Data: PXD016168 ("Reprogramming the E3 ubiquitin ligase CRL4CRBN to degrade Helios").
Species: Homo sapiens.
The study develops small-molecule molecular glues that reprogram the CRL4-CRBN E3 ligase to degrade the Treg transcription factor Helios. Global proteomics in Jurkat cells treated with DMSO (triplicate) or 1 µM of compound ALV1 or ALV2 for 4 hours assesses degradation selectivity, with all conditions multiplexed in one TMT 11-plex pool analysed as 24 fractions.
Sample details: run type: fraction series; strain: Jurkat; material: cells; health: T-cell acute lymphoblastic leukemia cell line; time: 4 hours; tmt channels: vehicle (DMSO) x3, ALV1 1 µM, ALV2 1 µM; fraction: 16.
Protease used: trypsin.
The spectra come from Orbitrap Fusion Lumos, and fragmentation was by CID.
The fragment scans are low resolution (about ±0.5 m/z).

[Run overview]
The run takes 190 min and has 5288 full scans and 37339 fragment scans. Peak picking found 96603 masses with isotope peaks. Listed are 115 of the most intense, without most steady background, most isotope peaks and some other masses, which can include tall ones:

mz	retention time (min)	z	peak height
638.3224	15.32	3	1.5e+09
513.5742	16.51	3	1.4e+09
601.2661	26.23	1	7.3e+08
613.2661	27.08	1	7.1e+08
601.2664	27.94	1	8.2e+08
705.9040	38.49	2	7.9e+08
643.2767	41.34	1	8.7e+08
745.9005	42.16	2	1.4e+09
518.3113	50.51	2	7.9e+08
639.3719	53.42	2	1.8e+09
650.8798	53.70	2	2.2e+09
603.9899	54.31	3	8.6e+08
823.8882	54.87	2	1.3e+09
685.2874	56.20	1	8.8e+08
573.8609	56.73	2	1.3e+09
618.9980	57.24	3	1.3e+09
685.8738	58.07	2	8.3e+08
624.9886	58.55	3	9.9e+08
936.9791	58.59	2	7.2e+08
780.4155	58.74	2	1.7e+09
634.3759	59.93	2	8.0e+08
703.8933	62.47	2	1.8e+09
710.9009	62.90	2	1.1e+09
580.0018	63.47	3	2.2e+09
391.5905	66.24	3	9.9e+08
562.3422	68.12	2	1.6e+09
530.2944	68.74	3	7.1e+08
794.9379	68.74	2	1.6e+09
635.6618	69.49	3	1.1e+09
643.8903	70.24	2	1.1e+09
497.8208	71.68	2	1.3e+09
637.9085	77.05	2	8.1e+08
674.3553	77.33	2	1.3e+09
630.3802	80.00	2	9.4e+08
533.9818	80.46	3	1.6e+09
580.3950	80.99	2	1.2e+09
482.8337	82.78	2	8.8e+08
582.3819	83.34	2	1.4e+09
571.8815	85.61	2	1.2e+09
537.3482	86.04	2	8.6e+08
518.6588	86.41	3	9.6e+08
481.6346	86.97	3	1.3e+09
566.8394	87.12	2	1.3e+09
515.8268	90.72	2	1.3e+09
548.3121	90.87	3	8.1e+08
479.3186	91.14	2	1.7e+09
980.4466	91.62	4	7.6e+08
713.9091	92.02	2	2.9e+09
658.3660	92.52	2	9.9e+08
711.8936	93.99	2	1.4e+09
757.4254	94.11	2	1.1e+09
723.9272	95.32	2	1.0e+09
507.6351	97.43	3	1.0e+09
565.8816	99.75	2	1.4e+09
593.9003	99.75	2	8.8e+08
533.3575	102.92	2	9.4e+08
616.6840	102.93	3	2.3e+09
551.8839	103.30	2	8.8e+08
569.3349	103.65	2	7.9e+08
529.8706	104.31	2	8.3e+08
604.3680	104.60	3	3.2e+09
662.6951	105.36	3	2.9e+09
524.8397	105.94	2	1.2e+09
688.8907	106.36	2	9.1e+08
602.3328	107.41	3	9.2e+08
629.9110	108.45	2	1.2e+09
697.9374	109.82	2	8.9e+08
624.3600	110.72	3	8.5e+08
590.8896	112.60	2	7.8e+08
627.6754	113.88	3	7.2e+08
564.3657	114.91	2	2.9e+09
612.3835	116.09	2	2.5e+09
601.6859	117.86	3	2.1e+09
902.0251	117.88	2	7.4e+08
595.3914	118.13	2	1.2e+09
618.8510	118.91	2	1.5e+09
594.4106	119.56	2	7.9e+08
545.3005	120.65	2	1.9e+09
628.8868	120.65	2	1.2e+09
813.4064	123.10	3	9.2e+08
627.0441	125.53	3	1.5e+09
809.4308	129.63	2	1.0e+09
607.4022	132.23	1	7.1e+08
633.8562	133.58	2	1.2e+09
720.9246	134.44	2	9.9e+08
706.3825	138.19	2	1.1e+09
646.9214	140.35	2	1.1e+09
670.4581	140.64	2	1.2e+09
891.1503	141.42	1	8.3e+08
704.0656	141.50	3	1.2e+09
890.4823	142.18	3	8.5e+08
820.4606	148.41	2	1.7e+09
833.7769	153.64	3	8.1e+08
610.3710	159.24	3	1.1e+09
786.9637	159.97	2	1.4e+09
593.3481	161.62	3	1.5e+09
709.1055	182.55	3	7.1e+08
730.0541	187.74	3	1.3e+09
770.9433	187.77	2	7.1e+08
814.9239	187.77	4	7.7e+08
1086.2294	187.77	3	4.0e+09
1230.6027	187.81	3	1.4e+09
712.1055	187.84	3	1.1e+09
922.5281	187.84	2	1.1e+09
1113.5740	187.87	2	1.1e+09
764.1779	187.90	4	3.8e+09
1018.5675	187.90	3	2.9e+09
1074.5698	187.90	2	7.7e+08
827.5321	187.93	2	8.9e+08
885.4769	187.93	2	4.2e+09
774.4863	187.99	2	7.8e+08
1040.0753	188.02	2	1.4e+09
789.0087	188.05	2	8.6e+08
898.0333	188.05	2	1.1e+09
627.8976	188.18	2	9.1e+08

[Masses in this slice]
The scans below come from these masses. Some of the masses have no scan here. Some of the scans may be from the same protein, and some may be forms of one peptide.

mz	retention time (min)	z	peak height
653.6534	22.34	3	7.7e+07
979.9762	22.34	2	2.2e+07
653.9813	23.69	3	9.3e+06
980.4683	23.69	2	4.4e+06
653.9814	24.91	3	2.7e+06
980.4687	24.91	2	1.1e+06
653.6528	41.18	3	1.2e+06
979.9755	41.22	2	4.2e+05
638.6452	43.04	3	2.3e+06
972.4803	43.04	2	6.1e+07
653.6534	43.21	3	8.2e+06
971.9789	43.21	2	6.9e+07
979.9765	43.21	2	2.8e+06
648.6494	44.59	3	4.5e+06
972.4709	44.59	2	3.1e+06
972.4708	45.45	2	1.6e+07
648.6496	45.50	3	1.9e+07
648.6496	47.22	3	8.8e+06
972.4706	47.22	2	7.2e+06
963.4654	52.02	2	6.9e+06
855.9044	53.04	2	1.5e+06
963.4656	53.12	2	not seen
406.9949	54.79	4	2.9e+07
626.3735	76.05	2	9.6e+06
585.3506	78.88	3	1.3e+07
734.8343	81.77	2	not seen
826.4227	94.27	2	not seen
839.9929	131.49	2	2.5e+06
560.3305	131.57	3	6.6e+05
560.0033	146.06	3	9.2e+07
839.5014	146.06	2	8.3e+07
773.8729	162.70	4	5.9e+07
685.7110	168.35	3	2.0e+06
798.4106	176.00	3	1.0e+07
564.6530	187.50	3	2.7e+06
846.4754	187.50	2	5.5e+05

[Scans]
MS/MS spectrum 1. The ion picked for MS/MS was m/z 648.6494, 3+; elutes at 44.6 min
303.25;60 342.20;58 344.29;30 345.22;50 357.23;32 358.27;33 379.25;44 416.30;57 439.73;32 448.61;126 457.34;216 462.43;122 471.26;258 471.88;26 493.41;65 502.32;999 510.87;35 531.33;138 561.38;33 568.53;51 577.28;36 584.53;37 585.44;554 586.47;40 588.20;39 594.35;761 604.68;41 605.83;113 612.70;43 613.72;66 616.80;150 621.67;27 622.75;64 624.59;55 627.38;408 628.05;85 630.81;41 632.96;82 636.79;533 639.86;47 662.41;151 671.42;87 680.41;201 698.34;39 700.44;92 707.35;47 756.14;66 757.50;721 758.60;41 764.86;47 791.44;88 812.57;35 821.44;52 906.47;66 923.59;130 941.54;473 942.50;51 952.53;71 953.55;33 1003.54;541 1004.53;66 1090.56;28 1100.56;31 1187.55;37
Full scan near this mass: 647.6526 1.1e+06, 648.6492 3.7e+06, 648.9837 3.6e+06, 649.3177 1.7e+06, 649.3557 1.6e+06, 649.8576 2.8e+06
Possible identities:
- (+229.16)-QVQN(+0.98)GPSPDEMDIQR (probable, 95%)
Annotation:
- y2, 303.25
- y3, 416.30
- y4, 531.33
- y5, 662.41
- y6, 791.44
- y7, 906.47
- y8, 1003.54
- y8^2, 502.32
- y9, 1090.56
- y10, 1187.55
- y10^2, 594.35
- y11^2, 622.75
- y12^2, 680.41
- b1, 358.27
- b2, 457.34
- b3, 585.44
- b4, 700.44
- b5, 757.50
- b7, 941.54
- b7^2, 471.26
- b11^2, 707.35
- b12^2, 764.86
- b13^2, 821.44
- y12-H2O^2, 671.42
- b7-H2O, 923.59
- b7-H2O^2, 462.43
- b8-H2O^2, 510.87
- b10-H2O^2, 632.96
- b3+i, 586.47
- b5+i, 758.60
- b7+i, 942.50
- y8+i, 1004.53

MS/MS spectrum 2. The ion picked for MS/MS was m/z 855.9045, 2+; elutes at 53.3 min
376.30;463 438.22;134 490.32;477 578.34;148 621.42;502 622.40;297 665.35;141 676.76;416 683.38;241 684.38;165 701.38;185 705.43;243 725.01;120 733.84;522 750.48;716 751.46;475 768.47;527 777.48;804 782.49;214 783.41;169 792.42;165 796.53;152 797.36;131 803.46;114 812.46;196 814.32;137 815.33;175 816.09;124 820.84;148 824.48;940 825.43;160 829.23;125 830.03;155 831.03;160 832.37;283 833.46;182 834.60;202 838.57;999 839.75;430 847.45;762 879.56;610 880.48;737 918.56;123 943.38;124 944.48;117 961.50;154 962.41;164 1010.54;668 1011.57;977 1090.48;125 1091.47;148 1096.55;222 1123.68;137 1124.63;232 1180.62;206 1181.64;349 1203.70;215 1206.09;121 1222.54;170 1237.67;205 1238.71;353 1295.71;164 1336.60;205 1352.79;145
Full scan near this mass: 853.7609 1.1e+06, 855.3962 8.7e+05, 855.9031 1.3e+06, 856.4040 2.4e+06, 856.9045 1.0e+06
Possible identities:
- ASSGGGGGGLMEEMNK(+229.16) (secure, 99%)
Annotation:
- y1, 376.30
- y2, 490.32
- y3, 621.42
- y4, 750.48
- y5, 879.56
- y6, 1010.54
- y7, 1123.68
- y8, 1180.62
- y9, 1237.67
- y11^2, 676.76
- y13^2, 733.84
- b10, 701.38
- b11, 832.37
- b12, 961.50
- b13, 1090.48
- b10-H2O, 683.38
- b11-H2O, 814.32
- b12-H2O, 943.38
- b11+i, 833.46

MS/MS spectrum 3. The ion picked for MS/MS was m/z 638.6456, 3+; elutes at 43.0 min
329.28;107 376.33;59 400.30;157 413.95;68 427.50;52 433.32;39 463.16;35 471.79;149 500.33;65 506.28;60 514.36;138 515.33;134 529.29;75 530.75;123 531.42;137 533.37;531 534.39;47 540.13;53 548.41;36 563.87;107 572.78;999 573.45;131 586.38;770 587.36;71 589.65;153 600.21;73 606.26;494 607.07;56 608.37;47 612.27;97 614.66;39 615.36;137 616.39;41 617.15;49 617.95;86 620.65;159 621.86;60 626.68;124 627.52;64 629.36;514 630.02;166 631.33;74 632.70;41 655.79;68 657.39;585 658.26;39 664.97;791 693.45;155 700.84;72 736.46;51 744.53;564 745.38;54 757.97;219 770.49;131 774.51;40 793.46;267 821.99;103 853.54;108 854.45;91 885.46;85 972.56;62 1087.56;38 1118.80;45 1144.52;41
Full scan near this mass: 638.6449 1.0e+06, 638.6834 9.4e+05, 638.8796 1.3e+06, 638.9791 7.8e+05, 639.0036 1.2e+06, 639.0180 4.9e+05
Possible identities:
- (+229.16)-HFPSEDSDLAGEAGPR (secure, 99%)
Annotation:
- y3, 329.28
- y4, 400.30
- y5, 529.29
- y6, 586.38
- y7, 657.39
- y8, 770.49
- y9, 885.46
- y10, 972.56
- y11, 1087.56
- y14^2, 700.84
- y15^2, 774.51
- b2, 514.36
- b6^2, 471.79
- b8, 1144.52
- b8^2, 572.78
- b9^2, 629.36
- b10^2, 664.97
- b11^2, 693.45
- b12^2, 757.97
- b13^2, 793.46
- b14^2, 821.99
- b8-H2O^2, 563.87
- y6+i, 587.36
- y7+i, 658.26

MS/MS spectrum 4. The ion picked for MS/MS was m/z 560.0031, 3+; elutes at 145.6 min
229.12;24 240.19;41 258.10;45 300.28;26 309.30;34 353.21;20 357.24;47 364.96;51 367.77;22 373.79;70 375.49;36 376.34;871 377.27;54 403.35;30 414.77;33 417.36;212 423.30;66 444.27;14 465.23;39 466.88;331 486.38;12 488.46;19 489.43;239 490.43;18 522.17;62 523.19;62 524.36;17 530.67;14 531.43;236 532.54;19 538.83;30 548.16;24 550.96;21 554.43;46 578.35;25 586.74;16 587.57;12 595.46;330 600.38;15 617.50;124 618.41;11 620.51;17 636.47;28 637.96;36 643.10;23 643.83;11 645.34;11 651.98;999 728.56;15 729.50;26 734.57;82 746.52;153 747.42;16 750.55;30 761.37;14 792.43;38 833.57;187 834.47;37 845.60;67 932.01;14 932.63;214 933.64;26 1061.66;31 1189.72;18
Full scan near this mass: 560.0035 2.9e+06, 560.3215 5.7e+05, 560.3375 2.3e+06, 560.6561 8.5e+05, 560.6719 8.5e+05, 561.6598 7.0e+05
Possible identities:
- (+229.16)-YLNNVVEQLK(+229.16) (secure, 99%)
Annotation:
- y1, 376.34
- y2, 489.43
- y3, 617.50
- y3^2, 309.30
- y4, 746.52
- y4^2, 373.79
- y5, 845.60
- y5^2, 423.30
- b4, 734.57
- b5, 833.57
- b5^2, 417.36
- b6, 932.63
- b6^2, 466.88
- b7, 1061.66
- b7^2, 531.43
- b8, 1189.72
- b8^2, 595.46
- b9^2, 651.98
- y4-NH3, 729.50
- y1+i, 377.27
- y2+i, 490.43
- y3+i, 618.41
- y4+i, 747.42
- b5+i, 834.47
- b6+i, 933.64

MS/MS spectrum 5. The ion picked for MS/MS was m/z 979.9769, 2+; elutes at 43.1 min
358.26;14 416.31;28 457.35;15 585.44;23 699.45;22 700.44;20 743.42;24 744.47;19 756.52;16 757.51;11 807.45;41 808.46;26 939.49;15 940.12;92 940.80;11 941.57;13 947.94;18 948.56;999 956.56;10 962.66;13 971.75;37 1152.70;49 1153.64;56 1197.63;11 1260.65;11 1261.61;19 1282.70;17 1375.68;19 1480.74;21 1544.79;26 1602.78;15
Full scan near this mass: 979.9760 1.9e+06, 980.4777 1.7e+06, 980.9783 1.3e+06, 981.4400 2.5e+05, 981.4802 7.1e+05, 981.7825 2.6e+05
Relative to scan 1, the neutral mass is about 15.01 Da heavier. Shared peaks include that scan's b1, b2, b3 and y3.
Possible identities:
- (+229.16)-QVQNGPSPDEM(+15.99)DIQR (probable, 90%)
Annotation:
- y3, 416.31
- y6, 807.45
- b1, 358.26
- b2, 457.35
- b3, 585.44
- b4, 699.45
- b9, 1152.70
- precursor-NH3^2, 971.75
- y6+i, 808.46

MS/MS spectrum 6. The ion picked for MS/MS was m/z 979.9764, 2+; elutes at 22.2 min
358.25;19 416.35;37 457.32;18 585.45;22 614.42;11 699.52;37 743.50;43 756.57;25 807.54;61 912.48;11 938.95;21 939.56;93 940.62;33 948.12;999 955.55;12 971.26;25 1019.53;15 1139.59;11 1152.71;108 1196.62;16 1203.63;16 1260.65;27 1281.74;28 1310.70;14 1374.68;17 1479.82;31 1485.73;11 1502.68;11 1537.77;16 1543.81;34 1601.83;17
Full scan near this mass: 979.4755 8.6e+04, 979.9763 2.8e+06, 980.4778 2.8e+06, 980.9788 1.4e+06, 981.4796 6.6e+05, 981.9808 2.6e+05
The same precursor as scan 5, but 21 min earlier. The peaks in common include that scan's b3, b4, b9, y3 and y6.
Possible identities:
- (+229.16)-QVQNGPSPDEM(+15.99)DIQR (secure, 99%)
Annotation:
- y3, 416.35
- y6, 807.54
- y11, 1260.65
- b3, 585.45
- b4, 699.52
- b5, 756.57
- b7, 940.62
- b9, 1152.71
- b10, 1281.74
- b12, 1543.81
- y13-NH3, 1485.73
- precursor-H2O^2, 971.26

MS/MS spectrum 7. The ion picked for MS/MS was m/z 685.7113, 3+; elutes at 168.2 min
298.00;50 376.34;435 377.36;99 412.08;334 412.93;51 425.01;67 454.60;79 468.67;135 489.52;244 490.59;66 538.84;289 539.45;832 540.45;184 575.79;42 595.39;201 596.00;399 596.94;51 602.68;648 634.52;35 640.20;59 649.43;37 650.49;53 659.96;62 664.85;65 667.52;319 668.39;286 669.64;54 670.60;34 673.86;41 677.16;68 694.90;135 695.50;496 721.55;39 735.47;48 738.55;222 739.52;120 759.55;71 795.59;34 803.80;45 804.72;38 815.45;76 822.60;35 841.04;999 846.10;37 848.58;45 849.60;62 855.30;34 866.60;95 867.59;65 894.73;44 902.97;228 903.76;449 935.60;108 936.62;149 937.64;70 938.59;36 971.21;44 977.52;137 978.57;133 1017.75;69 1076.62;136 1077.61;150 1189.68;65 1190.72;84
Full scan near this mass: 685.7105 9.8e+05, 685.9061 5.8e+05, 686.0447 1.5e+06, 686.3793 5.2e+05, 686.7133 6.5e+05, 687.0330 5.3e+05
Possible identities:
- (+229.16)-DNFELEVLQAQYK(+229.16) (secure, 99%)
Annotation:
- y1, 376.34
- y2, 539.45
- y3, 667.52
- y4, 738.55
- y5, 866.60
- b4, 735.47
- b6, 977.52
- b6^2, 489.52
- b7, 1076.62
- b7^2, 538.84
- b8, 1189.68
- b10^2, 694.90
- y3-H2O, 649.43
- y4-NH3, 721.55
- y5-NH3, 849.60
- y8-NH3, 1190.72
- b8^2 or y8-H2O^2, 595.39
- y1+i, 377.36
- y2+i, 540.45
- y4+i, 739.52
- y5+i, 867.59

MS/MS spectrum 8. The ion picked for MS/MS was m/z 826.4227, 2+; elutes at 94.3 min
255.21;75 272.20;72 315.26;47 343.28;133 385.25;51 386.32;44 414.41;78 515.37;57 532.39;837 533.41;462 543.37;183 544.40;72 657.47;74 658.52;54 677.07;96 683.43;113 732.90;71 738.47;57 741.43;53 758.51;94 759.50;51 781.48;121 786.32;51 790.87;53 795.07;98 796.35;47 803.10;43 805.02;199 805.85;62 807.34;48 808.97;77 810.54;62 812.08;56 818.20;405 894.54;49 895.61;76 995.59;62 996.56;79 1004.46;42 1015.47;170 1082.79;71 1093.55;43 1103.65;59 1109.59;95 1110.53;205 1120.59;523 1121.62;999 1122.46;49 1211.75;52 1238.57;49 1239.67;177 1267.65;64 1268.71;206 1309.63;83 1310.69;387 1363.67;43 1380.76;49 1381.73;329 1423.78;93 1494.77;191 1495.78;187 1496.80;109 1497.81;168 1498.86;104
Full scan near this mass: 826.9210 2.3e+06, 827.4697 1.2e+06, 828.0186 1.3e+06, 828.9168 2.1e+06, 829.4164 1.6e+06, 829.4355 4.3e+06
Possible identities:
- (+229.16)-LAENTSC(+57.02)DFLPR (secure, 99%)
Annotation:
- y2, 272.20
- y3, 385.25
- y4, 532.39
- y6, 807.34
- y7, 894.54
- y8, 995.59
- y9, 1109.59
- y10, 1238.57
- y11, 1309.63
- b1, 343.28
- b2, 414.41
- b3, 543.37
- b4, 657.47
- b5, 758.51
- b8, 1120.59
- b9, 1267.65
- b10, 1380.76
- y2-NH3, 255.21
- b5-NH3, 741.43
- b8-NH3, 1103.65
- b10-NH3, 1363.67
- a1, 315.26
- a9, 1239.67
- b3+i, 544.40
- b5+i, 759.50

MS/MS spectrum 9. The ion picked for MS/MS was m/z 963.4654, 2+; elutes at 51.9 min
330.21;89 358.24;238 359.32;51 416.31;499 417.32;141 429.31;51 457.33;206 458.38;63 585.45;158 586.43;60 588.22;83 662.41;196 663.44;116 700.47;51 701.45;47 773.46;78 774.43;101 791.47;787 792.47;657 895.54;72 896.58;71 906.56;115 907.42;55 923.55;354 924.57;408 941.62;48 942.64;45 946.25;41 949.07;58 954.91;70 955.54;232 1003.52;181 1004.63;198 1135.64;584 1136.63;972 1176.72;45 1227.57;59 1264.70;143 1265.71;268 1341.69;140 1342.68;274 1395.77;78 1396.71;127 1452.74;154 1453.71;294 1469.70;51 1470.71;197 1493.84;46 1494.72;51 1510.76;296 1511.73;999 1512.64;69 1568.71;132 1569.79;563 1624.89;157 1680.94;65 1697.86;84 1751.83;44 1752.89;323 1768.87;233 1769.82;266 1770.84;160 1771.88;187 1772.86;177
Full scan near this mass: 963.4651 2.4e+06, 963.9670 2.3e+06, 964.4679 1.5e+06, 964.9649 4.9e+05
Relative to scan 1, the neutral mass is about 18.01 Da lighter. Recurring here: that scan's b1, b2, b3, y3, y5, y6 and y8. Shifted by that mass: that scan's b7 to 923.55.
Possible identities:
- (+229.16)-QVQN(-17.03)GPSPDEMDIQR (favoured, 65%)
- something else (outside chance, 35%)
Annotation:
- y3, 416.31
- y5, 662.41
- y6, 791.47
- y8, 1003.52
- y12, 1341.69
- y13, 1469.70
- y14, 1568.71
- b1, 358.24
- b2, 457.33
- b3, 585.45
- b7, 923.55
- b9, 1135.64
- b10, 1264.70
- b11, 1395.77
- b12, 1510.76
- b14, 1751.83
- y6-H2O, 773.46
- y6-NH3, 774.43
- y11-NH3, 1227.57
- y13-NH3, 1452.74
- b12-NH3, 1493.84
- a1, 330.21
- a2, 429.31
- a7, 895.54
- y7 or b7-NH3, 906.56
- b1+i, 359.32
- y3+i, 417.32
- b2+i, 458.38
- b3+i, 586.43
- b12-NH3+i, 1494.72

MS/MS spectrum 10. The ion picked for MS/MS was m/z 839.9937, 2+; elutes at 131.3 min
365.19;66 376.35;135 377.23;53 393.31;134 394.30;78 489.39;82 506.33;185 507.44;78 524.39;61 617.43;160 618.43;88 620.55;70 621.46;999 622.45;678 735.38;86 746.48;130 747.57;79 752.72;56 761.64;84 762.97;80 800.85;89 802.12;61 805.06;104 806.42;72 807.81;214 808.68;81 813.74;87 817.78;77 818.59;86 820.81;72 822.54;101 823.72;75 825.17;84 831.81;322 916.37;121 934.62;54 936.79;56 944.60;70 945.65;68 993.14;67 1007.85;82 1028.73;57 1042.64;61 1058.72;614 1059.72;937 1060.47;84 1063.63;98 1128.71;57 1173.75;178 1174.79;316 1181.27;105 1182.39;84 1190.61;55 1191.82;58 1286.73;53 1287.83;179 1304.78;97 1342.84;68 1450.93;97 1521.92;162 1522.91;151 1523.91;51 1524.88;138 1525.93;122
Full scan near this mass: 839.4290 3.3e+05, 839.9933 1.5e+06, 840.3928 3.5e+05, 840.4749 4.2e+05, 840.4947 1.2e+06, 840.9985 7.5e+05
Against scan 4, this peptide measures about 0.99 Da heavier. Recurring here: scan 4's y1, y2, y3 and y4.
Possible identities:
- (+229.16)-YLN(+0.98)NVVEQLK(+229.16) (probable, 85%)
- (+229.16)-YLNN(+0.98)VVEQLK(+229.16) (outside chance, 10%)
The fragments leave the site open.
Annotation, assuming the first:
- y1, 376.35
- y2, 489.39
- y3, 617.43
- y4, 746.48
- y6, 944.60
- y7, 1058.72
- y8, 1173.75
- b1, 393.31
- b2, 506.33
- b3, 621.46
- b4, 735.38
- b8, 1190.61
- a1, 365.19
- b2+i, 507.44
- y4+i, 747.57

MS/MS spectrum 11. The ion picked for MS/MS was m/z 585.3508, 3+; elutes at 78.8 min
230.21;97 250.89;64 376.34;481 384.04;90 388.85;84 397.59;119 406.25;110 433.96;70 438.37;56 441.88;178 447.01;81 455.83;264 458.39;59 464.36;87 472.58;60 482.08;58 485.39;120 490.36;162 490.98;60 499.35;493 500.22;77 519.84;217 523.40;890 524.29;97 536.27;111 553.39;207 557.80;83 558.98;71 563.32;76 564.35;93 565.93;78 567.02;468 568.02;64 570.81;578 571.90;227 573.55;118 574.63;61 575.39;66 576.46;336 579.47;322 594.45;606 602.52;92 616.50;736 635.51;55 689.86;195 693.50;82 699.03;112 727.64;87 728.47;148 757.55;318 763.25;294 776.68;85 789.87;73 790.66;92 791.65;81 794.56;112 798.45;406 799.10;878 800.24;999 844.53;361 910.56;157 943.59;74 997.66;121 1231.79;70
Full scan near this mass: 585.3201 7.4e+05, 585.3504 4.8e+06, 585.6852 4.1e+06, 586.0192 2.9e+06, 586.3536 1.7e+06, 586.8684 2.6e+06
Possible identities:
- (+229.16)-NRPITVSYAFK(+229.16) (secure, 99%)
Annotation:
- y1, 376.34
- y2, 523.40
- y3, 594.45
- y4, 757.55
- y5, 844.53
- y6, 943.59
- y6^2, 472.58
- b2^2, 250.89
- b5^2, 406.25
- b6, 910.56
- b6^2, 455.83
- b7, 997.66
- b7^2, 499.35
- b9, 1231.79
- b9^2, 616.50
- b10^2, 689.86
- y3-H2O, 576.46
- b4-NH3, 693.50
- b5-NH3, 794.56
- b6-H2O^2, 447.01
- b7-H2O^2, 490.36
- y2+i, 524.29

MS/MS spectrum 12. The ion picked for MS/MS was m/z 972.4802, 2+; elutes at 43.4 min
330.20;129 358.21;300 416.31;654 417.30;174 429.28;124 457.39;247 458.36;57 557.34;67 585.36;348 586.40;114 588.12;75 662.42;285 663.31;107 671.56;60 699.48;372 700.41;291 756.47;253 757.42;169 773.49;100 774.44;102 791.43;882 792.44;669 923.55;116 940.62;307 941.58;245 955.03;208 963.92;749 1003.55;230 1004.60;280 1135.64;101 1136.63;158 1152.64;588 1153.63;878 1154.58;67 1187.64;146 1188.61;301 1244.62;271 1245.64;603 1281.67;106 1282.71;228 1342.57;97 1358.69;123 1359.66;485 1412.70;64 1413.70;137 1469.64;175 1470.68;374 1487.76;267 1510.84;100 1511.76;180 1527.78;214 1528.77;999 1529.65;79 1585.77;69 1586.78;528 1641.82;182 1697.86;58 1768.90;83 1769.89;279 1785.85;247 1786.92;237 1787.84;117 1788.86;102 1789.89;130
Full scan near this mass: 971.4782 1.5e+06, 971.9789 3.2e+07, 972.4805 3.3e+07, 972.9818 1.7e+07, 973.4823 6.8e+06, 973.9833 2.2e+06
Same neutral mass as scan 1, at another charge. The peaks in common include scan 1's b4, b5, b7, y3, y5, y6, y8 and y10.
Possible identities:
- (+229.16)-QVQN(+0.98)GPSPDEMDIQR (favoured, 65%)
- (+229.16)-QVQNGPSPDEMDIQR as its M+1 isotope (outside chance, 20%)
Deamidation and a 13C precursor both add about 1 Da.
Annotation, assuming the first:
- y3, 416.31
- y5, 662.42
- y6, 791.43
- y8, 1003.55
- y10, 1187.64
- y11, 1244.62
- y12, 1359.66
- y13, 1487.76
- y14, 1586.78
- b1, 358.21
- b2, 457.39
- b3, 585.36
- b4, 700.41
- b5, 757.42
- b7, 941.58
- b9, 1153.63
- b10, 1282.71
- b11, 1413.70
- b12, 1528.77
- b13, 1641.82
- b14, 1769.89
- y6-H2O, 773.49
- y6-NH3, 774.44
- y12-NH3, 1342.57
- y12-H2O^2, 671.56
- y13-H2O, 1469.64
- y13-NH3, 1470.68
- b7-H2O, 923.55
- b9-H2O, 1135.64
- b9-NH3, 1136.63
- b12-NH3, 1511.76
- a1, 330.20
- a2, 429.28
- a3, 557.34
- precursor-H2O^2, 963.92
- y3+i, 417.30
- b2+i, 458.36
- b3+i, 586.40
- y5+i, 663.31
- b9+i, 1154.58
- b12+i, 1529.65

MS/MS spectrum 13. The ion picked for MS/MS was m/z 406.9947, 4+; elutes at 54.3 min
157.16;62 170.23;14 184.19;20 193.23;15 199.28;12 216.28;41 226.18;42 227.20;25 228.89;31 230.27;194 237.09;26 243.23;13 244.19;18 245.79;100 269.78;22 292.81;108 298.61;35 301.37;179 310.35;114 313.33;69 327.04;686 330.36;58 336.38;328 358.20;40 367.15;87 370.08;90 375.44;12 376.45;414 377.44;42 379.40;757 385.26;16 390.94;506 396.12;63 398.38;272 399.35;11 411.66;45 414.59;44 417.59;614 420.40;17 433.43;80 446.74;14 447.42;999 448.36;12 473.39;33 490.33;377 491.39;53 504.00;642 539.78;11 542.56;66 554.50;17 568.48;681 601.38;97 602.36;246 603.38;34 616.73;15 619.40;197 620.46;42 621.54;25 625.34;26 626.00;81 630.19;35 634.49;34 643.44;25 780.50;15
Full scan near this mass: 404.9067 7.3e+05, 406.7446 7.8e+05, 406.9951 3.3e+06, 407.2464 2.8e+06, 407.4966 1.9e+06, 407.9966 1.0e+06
Possible identities:
- (+229.16)-HYLHIIENK(+229.16) (secure, 99%)
Annotation:
- y1, 376.45
- y2, 490.33
- y2^2, 245.79
- y3, 619.40
- y3^2, 310.35
- y8^2, 630.19
- b1, 367.15
- b3, 643.44
- b4^2, 390.94
- b5^2, 447.42
- b6^2, 504.00
- b6^3, 336.38
- b7^2, 568.48
- b7^3, 379.40
- b8^3, 417.59
- y2-NH3, 473.39
- y3-H2O, 601.38
- y3-NH3, 602.36
- y1+i, 377.44
- y2+i, 491.39
- y3-NH3+i, 603.38
- y3+i, 620.46

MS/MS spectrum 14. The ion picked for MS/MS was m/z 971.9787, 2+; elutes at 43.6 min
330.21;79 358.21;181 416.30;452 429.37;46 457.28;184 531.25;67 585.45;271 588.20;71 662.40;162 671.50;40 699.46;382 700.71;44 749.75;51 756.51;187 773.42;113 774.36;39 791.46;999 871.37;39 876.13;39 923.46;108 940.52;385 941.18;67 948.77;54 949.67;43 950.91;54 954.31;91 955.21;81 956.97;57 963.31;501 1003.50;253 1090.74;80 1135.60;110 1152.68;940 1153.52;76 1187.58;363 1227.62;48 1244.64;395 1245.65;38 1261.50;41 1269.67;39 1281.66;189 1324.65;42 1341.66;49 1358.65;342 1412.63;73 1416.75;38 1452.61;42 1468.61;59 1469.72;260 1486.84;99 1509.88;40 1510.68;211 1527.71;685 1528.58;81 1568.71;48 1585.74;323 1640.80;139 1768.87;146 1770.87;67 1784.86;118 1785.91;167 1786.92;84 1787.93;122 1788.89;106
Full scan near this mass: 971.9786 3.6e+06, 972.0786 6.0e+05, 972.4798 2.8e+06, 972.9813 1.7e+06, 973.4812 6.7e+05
Relative to scan 1, the neutral mass is about 0.98 Da lighter. Shared peaks include scan 1's b2, b3, y3, y4, y5, y6, y8 and y10.
Possible identities:
- (+229.16)-QVQNGPSPDEMDIQR (secure, 99%)
Annotation:
- y3, 416.30
- y4, 531.25
- y5, 662.40
- y6, 791.46
- y8, 1003.50
- y10, 1187.58
- y11, 1244.64
- y12, 1358.65
- y13, 1486.84
- y14, 1585.74
- b1, 358.21
- b2, 457.28
- b3, 585.45
- b4, 699.46
- b5, 756.51
- b7, 940.52
- b9, 1152.68
- b10, 1281.66
- b11, 1412.63
- b12, 1527.71
- b13, 1640.80
- b14, 1768.87
- y6-H2O, 773.42
- y11-NH3, 1227.62
- y12-NH3, 1341.66
- y13-H2O, 1468.61
- y13-NH3, 1469.72
- y14-NH3, 1568.71
- b7-NH3, 923.46
- b9-NH3, 1135.60
- b12-NH3, 1510.68
- a1, 330.21
- a2, 429.37
- a4, 671.50
- precursor-H2O^2, 963.31
- b9+i, 1153.52
- y11+i, 1245.65
- b12+i, 1528.58

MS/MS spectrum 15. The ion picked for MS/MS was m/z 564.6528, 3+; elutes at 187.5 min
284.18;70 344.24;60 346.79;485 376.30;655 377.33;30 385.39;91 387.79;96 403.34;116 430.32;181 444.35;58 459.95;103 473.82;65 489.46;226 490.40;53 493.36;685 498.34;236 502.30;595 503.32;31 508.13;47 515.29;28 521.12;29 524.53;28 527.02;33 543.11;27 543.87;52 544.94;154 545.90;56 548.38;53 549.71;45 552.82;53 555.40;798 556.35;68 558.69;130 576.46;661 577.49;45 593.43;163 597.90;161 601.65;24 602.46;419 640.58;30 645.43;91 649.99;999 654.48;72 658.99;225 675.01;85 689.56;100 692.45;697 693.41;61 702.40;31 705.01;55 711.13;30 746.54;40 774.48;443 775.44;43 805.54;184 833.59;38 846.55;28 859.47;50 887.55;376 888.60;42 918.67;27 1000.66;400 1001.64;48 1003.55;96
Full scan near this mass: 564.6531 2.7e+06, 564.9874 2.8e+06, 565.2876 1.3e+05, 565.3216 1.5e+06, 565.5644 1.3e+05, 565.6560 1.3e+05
Possible identities:
- (+229.16)-NPGFEIIHGLLD(-18.01)R (probable, 85%)
- something else (outside chance, 15%)
Annotation:
- y3, 385.39
- y5, 555.40
- y6, 692.45
- y6^2, 346.79
- y7, 805.54
- y7^2, 403.34
- y8, 918.67
- y8^2, 459.95
- y9^2, 524.53
- y12^2, 675.01
- b1, 344.24
- b4, 645.43
- b5, 774.48
- b5^2, 387.79
- b6, 887.55
- b7, 1000.66
- b10^2, 654.48
- b11^2, 711.13
- y4 or b3, 498.34
- y10^2 or b9^2, 597.90
- precursor-H2O^3, 558.69
- y5+i, 556.35
- y6+i, 693.41
- b5+i, 775.44
- b6+i, 888.60
- b7+i, 1001.64

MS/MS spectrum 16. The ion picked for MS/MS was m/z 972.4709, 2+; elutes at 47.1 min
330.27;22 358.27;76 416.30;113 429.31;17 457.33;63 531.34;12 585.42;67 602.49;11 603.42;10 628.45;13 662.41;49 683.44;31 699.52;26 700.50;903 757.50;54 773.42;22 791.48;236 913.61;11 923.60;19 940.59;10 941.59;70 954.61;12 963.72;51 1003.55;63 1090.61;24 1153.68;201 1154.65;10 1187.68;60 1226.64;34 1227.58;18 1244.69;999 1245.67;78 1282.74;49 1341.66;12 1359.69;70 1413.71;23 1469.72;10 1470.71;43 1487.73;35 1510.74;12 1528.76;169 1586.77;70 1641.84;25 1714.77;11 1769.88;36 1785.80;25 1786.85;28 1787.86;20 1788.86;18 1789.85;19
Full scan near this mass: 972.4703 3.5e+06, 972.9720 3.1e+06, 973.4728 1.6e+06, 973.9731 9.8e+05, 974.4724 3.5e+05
Same neutral mass as scan 1, at another charge, but 3 min later. Shared peaks include that scan's b7, y3, y4, y5, y6, y8, y9 and y10.
Possible identities:
- (+229.16)-QVQN(+0.98)GPSPDEMDIQR (secure, 99%)
Annotation:
- y3, 416.30
- y4, 531.34
- y5, 662.41
- y6, 791.48
- y8, 1003.55
- y9, 1090.61
- y10, 1187.68
- y11, 1244.69
- y12, 1359.69
- y13, 1487.73
- y14, 1586.77
- b1, 358.27
- b2, 457.33
- b3, 585.42
- b4, 700.50
- b5, 757.50
- b7, 941.59
- b9, 1153.68
- b10, 1282.74
- b11, 1413.71
- b12, 1528.76
- b13, 1641.84
- b14, 1769.88
- y6-H2O, 773.42
- y11-H2O, 1226.64
- y12-H2O, 1341.66
- y13-H2O, 1469.72
- y13-NH3, 1470.71
- b4-NH3, 683.44
- b7-H2O, 923.60
- b12-H2O, 1510.74
- a1, 330.27
- precursor-H2O^2, 963.72
- b9+i, 1154.65
- y11+i, 1245.67

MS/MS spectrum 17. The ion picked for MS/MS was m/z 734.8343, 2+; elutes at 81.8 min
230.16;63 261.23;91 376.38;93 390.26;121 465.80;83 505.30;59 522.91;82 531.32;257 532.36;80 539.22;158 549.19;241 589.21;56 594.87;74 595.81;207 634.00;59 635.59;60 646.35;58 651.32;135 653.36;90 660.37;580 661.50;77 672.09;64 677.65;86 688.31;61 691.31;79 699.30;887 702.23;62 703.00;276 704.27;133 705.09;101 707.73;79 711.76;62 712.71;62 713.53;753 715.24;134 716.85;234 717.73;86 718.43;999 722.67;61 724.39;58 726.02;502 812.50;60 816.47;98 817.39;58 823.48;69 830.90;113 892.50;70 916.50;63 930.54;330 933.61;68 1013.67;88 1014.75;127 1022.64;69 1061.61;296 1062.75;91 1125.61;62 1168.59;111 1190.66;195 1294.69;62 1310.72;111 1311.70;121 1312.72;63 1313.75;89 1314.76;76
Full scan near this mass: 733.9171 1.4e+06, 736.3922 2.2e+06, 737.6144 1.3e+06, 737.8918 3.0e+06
Possible identities:
- (+229.16)-ASSGGGGGGLMEEM (secure, 99%)
Annotation:
- y4, 539.22
- y8, 823.48
- y13, 1168.59
- b4, 532.36
- b6, 646.35
- b10, 930.54
- b11, 1061.61
- b12, 1190.66
- y3-H2O, 390.26
- y6-H2O, 691.31
- precursor-H2O^2, 726.02
- b11+i, 1062.75

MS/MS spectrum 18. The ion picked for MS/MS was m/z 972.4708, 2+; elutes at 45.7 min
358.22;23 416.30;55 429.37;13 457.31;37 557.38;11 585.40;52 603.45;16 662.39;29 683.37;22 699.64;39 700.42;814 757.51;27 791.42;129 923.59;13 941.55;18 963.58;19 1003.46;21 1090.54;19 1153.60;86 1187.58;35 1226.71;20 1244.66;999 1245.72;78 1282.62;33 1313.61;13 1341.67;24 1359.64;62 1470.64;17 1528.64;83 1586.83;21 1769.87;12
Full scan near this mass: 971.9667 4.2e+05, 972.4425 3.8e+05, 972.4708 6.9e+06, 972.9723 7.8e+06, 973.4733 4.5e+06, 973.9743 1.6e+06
The same precursor as scan 16. The peaks in common include that scan's y5, y6, y8, y9, y10, y11, y12 and y14.
Possible identities:
- (+229.16)-QVQN(+0.98)GPSPDEMDIQR (secure, 99%)
Annotation:
- y3, 416.30
- y5, 662.39
- y6, 791.42
- y8, 1003.46
- y9, 1090.54
- y10, 1187.58
- y11, 1244.66
- y12, 1359.64
- y14, 1586.83
- b1, 358.22
- b2, 457.31
- b3, 585.40
- b4, 700.42
- b5, 757.51
- b7, 941.55
- b9, 1153.60
- b10, 1282.62
- b12, 1528.64
- b14, 1769.87
- y11-H2O, 1226.71
- y12-H2O, 1341.67
- y13-NH3, 1470.64
- b4-NH3, 683.37
- b7-H2O, 923.59
- a2, 429.37
- a3, 557.38
- y11+i, 1245.72

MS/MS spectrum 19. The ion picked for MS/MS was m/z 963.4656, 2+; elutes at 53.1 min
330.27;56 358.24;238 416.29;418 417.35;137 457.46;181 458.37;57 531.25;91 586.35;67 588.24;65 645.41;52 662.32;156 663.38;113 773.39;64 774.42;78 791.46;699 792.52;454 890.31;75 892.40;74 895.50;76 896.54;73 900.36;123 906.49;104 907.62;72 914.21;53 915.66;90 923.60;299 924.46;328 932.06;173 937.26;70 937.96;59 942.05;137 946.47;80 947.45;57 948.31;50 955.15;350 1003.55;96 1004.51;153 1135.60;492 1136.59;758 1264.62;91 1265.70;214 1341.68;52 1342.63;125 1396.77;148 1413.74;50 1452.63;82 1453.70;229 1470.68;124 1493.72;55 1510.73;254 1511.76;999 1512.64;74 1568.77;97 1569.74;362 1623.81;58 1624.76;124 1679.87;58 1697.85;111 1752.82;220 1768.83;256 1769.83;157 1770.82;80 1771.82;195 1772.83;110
Compared with scan 14, the neutral mass is about 17.03 Da lighter. The peaks in common include that scan's b1, b2, y3, y4, y5, y6 and y8. Moved by the same mass: scan 14's b7 to 923.60, b9 to 1135.60, b10 to 1264.62, b12 to 1510.73, b13 to 1623.81.
Possible identities:
- (+229.16)-QVQN(-17.03)GPSPDEMDIQR (uncertain, 60%)
- (+229.16)-QVQ(-17.03)NGPSPDEMDIQR (outside chance, 10%)
- something else (outside chance, 30%)
The fragments leave the site open.
Annotation, assuming the first:
- y3, 416.29
- y4, 531.25
- y5, 662.32
- y6, 791.46
- y7, 906.49
- y8, 1003.55
- y12, 1341.68
- y14, 1568.77
- b1, 358.24
- b2, 457.46
- b7, 923.60
- b9, 1135.60
- b10, 1264.62
- b12, 1510.73
- b13, 1623.81
- y5-NH3, 645.41
- y6-H2O, 773.39
- y6-NH3, 774.42
- y13-NH3, 1452.63
- b12-NH3, 1493.72
- a1, 330.27
- a7, 895.50
- y3+i, 417.35
- b2+i, 458.37
- y6+i, 792.52
- y7+i, 907.62

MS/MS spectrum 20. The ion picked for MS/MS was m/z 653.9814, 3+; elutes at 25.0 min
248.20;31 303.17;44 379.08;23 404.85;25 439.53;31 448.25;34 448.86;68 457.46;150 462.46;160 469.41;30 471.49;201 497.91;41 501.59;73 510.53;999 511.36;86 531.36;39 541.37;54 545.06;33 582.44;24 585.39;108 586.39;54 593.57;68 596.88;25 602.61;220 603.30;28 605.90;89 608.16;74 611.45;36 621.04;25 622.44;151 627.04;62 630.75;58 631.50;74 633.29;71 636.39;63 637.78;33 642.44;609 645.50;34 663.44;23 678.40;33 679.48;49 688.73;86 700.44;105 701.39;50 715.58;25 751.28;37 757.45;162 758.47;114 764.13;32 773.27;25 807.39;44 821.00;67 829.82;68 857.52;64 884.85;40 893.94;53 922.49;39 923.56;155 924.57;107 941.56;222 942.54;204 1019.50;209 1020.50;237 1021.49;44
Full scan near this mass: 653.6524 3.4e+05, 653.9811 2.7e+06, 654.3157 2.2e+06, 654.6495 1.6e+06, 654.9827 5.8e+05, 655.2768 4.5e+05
Relative to scan 5, the neutral mass is about 0.98 Da heavier. Shared peaks include that scan's b2, b3 and y6.
Possible identities:
- (+229.16)-QVQN(+0.98)GPSPDEM(+15.99)DIQR (probable, 90%)
- (+229.16)-QVQ(+0.98)NGPSPDEM(+15.99)DIQR (outside chance, 5%)
The fragments leave the site open.
Annotation, assuming the first:
- y2, 303.17
- y4, 531.36
- y5, 678.40
- y6, 807.39
- y7, 922.49
- y8, 1019.50
- y8^2, 510.53
- y10^2, 602.61
- y12^2, 688.73
- b2, 457.46
- b3, 585.39
- b4, 700.44
- b5, 757.45
- b7, 941.56
- b7^2, 471.49
- b7-H2O, 923.56
- b7-H2O^2, 462.46
- b8-H2O, 1020.50
- b3+i, 586.39
- b4+i, 701.39
- b7-H2O+i, 924.57
- b8-H2O+i, 1021.49

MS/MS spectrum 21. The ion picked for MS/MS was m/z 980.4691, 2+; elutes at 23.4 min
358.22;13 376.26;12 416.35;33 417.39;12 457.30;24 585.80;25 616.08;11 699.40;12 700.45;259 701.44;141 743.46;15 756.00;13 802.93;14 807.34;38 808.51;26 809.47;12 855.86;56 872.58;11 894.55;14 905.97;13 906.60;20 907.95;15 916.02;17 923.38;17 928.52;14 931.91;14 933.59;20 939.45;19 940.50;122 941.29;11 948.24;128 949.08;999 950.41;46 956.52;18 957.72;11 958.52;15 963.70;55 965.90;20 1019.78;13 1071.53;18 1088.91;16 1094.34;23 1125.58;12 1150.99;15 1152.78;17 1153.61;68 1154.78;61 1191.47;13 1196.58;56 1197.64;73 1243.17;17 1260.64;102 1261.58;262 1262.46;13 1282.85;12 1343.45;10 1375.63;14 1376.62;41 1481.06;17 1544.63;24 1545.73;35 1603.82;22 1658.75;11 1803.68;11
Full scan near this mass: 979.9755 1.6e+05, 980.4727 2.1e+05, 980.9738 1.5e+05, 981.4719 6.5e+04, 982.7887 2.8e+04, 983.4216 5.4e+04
The same neutral mass as scan 20, at another charge, but 2 min earlier. Shared peaks include scan 20's b2, b4 and y6.
Possible identities:
- (+229.16)-QVQN(+0.98)GPSPDEM(+15.99)DIQR (probable, 95%)
Annotation:
- y3, 416.35
- y6, 807.34
- y11, 1260.64
- b2, 457.30
- b4, 700.45
- b9, 1153.61
- b12, 1544.63
- y3+i, 417.39
- b4+i, 701.44
- b9+i, 1154.78

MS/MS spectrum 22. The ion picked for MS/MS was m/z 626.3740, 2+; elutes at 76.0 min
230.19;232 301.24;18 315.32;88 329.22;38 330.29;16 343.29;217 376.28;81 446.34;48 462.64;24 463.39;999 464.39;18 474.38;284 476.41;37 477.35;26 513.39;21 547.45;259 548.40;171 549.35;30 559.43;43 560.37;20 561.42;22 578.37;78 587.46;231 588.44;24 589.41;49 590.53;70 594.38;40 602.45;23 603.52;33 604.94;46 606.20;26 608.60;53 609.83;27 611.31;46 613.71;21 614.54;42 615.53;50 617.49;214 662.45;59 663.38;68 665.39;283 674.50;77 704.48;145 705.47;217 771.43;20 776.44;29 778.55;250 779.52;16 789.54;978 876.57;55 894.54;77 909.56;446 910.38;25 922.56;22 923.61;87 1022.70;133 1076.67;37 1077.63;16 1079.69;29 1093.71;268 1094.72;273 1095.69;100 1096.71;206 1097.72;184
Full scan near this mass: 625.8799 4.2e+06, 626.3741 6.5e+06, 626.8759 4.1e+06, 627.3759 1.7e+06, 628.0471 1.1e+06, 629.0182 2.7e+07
Possible identities:
- (+229.16)-LMLSDSK(+229.16) (secure, 99%)
Annotation:
- y1, 376.28
- y2, 463.39
- y3, 578.37
- y4, 665.39
- y5, 778.55
- y6, 909.56
- b1, 343.29
- b2, 474.38
- b3, 587.46
- b4, 674.50
- b5, 789.54
- b6, 876.57
- y3-NH3, 561.42
- b5-H2O, 771.43
- a1, 315.32
- a3, 559.43
- precursor-H2O^2, 617.49
- y2+i, 464.39
- b3+i, 588.44
- y5+i, 779.52
- y6+i, 910.38

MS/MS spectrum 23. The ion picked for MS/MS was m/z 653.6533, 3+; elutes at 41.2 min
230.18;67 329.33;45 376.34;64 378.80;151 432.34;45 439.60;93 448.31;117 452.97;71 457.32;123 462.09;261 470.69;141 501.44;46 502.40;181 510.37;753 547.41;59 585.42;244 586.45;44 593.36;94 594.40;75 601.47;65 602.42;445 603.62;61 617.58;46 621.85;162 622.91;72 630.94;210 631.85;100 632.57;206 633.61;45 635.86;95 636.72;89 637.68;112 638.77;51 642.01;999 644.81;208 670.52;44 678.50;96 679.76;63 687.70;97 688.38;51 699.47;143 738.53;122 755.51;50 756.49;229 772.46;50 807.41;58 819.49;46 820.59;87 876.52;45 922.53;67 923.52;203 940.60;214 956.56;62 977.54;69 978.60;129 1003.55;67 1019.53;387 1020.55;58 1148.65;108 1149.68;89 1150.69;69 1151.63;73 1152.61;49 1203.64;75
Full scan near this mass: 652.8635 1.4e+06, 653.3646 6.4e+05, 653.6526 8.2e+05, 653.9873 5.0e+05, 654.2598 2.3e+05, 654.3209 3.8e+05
Same neutral mass as scan 6, in a different charge state, but 19 min later. Recurring here: that scan's b3, b4, b5, b7 and y6.
Possible identities:
- (+229.16)-QVQNGPSPDEM(+15.99)DIQR (secure, 99%)
Annotation:
- y5, 678.50
- y6, 807.41
- y8, 1019.53
- y8^2, 510.37
- y10, 1203.64
- y10^2, 602.42
- y11^2, 630.94
- y12^2, 687.70
- b2, 457.32
- b3, 585.42
- b4, 699.47
- b5, 756.49
- b5^2, 378.80
- b7, 940.60
- b7^2, 470.69
- b12^2, 772.46
- y10-H2O^2, 593.36
- y11-H2O^2, 621.85
- b5-H2O, 738.53
- b7-NH3, 923.52
- b10-H2O^2, 632.57
- y7^2 or b7-H2O^2, 462.09
- b3+i, 586.45

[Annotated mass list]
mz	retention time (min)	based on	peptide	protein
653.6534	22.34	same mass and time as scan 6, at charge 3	(+229.16)-QVQNGPSPDEM(+15.99)DIQR	EVL
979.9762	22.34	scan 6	(+229.16)-QVQNGPSPDEM(+15.99)DIQR	EVL
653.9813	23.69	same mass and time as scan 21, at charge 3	(+229.16)-QVQN(+0.98)GPSPDEM(+15.99)DIQR	EVL
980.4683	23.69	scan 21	(+229.16)-QVQN(+0.98)GPSPDEM(+15.99)DIQR	EVL
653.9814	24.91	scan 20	(+229.16)-QVQN(+0.98)GPSPDEM(+15.99)DIQR (site uncertain)	EVL
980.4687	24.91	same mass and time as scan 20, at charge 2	(+229.16)-QVQN(+0.98)GPSPDEM(+15.99)DIQR (site uncertain)	EVL
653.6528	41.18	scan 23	(+229.16)-QVQNGPSPDEM(+15.99)DIQR	EVL
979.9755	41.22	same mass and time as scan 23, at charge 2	(+229.16)-QVQNGPSPDEM(+15.99)DIQR	EVL
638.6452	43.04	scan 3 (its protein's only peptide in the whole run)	(+229.16)-HFPSEDSDLAGEAGPR	SBF2 (rests on one peptide)
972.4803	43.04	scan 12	(+229.16)-QVQN(+0.98)GPSPDEMDIQR (uncertain)	EVL
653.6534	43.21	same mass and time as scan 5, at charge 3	(+229.16)-QVQNGPSPDEM(+15.99)DIQR	EVL
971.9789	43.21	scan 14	(+229.16)-QVQNGPSPDEMDIQR	EVL
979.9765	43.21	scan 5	(+229.16)-QVQNGPSPDEM(+15.99)DIQR	EVL
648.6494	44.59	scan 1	(+229.16)-QVQN(+0.98)GPSPDEMDIQR	EVL
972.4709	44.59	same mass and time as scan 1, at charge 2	(+229.16)-QVQN(+0.98)GPSPDEMDIQR	EVL
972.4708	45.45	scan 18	(+229.16)-QVQN(+0.98)GPSPDEMDIQR	EVL
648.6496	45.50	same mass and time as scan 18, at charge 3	(+229.16)-QVQN(+0.98)GPSPDEMDIQR	EVL
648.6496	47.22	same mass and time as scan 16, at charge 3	(+229.16)-QVQN(+0.98)GPSPDEMDIQR	EVL
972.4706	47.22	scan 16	(+229.16)-QVQN(+0.98)GPSPDEMDIQR	EVL
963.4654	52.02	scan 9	(+229.16)-QVQN(-17.03)GPSPDEMDIQR (uncertain)	EVL, if the peptide is right
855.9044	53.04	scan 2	ASSGGGGGGLMEEMNK(+229.16)	EVL
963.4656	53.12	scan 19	(+229.16)-QVQN(-17.03)GPSPDEMDIQR (uncertain)	EVL, if the peptide is right
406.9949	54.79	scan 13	(+229.16)-HYLHIIENK(+229.16)	FARSB
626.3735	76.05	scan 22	(+229.16)-LMLSDSK(+229.16)	UBR2
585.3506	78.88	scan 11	(+229.16)-NRPITVSYAFK(+229.16)	SF3B4
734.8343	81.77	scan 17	(+229.16)-ASSGGGGGGLMEEM	EVL
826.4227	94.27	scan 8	(+229.16)-LAENTSC(+57.02)DFLPR	ATRIP
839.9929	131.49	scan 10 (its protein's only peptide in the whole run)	(+229.16)-YLN(+0.98)NVVEQLK(+229.16) (site uncertain)	MAD2L1 (rests on one peptide)
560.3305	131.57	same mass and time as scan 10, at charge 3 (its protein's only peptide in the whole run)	(+229.16)-YLN(+0.98)NVVEQLK(+229.16) (site uncertain)	MAD2L1 (rests on one peptide)
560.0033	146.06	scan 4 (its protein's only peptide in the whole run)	(+229.16)-YLNNVVEQLK(+229.16)	MAD2L1 (rests on one peptide)
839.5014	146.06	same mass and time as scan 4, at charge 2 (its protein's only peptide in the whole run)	(+229.16)-YLNNVVEQLK(+229.16)	MAD2L1 (rests on one peptide)
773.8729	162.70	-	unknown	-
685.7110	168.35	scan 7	(+229.16)-DNFELEVLQAQYK(+229.16)	ATRIP
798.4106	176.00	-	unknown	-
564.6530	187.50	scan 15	(+229.16)-NPGFEIIHGLLD(-18.01)R	FARSB
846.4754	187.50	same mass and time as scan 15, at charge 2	(+229.16)-NPGFEIIHGLLD(-18.01)R	FARSB

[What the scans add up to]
- Scans 1, 2, 5, 6, 12, 14, 16, 17, 18, 20, 21 and 23: 3 peptides of Ena/VASP-like protein (EVL, Q9UI08). These scans cover residues 124-138 and 258-273 of its 416 residues. Scans 9 and 19 may belong here too.
- Scans 7 and 8: 2 peptides of ATR-interacting protein (ATRIP, Q8WXE1). These scans cover residues 110-122 and 571-582 of its 791 residues.
- Scans 13 and 15: 2 peptides of Phenylalanine--tRNA ligase beta subunit (FARSB, Q9NSD9). These scans cover residues 209-217 and 505-517 of its 589 residues.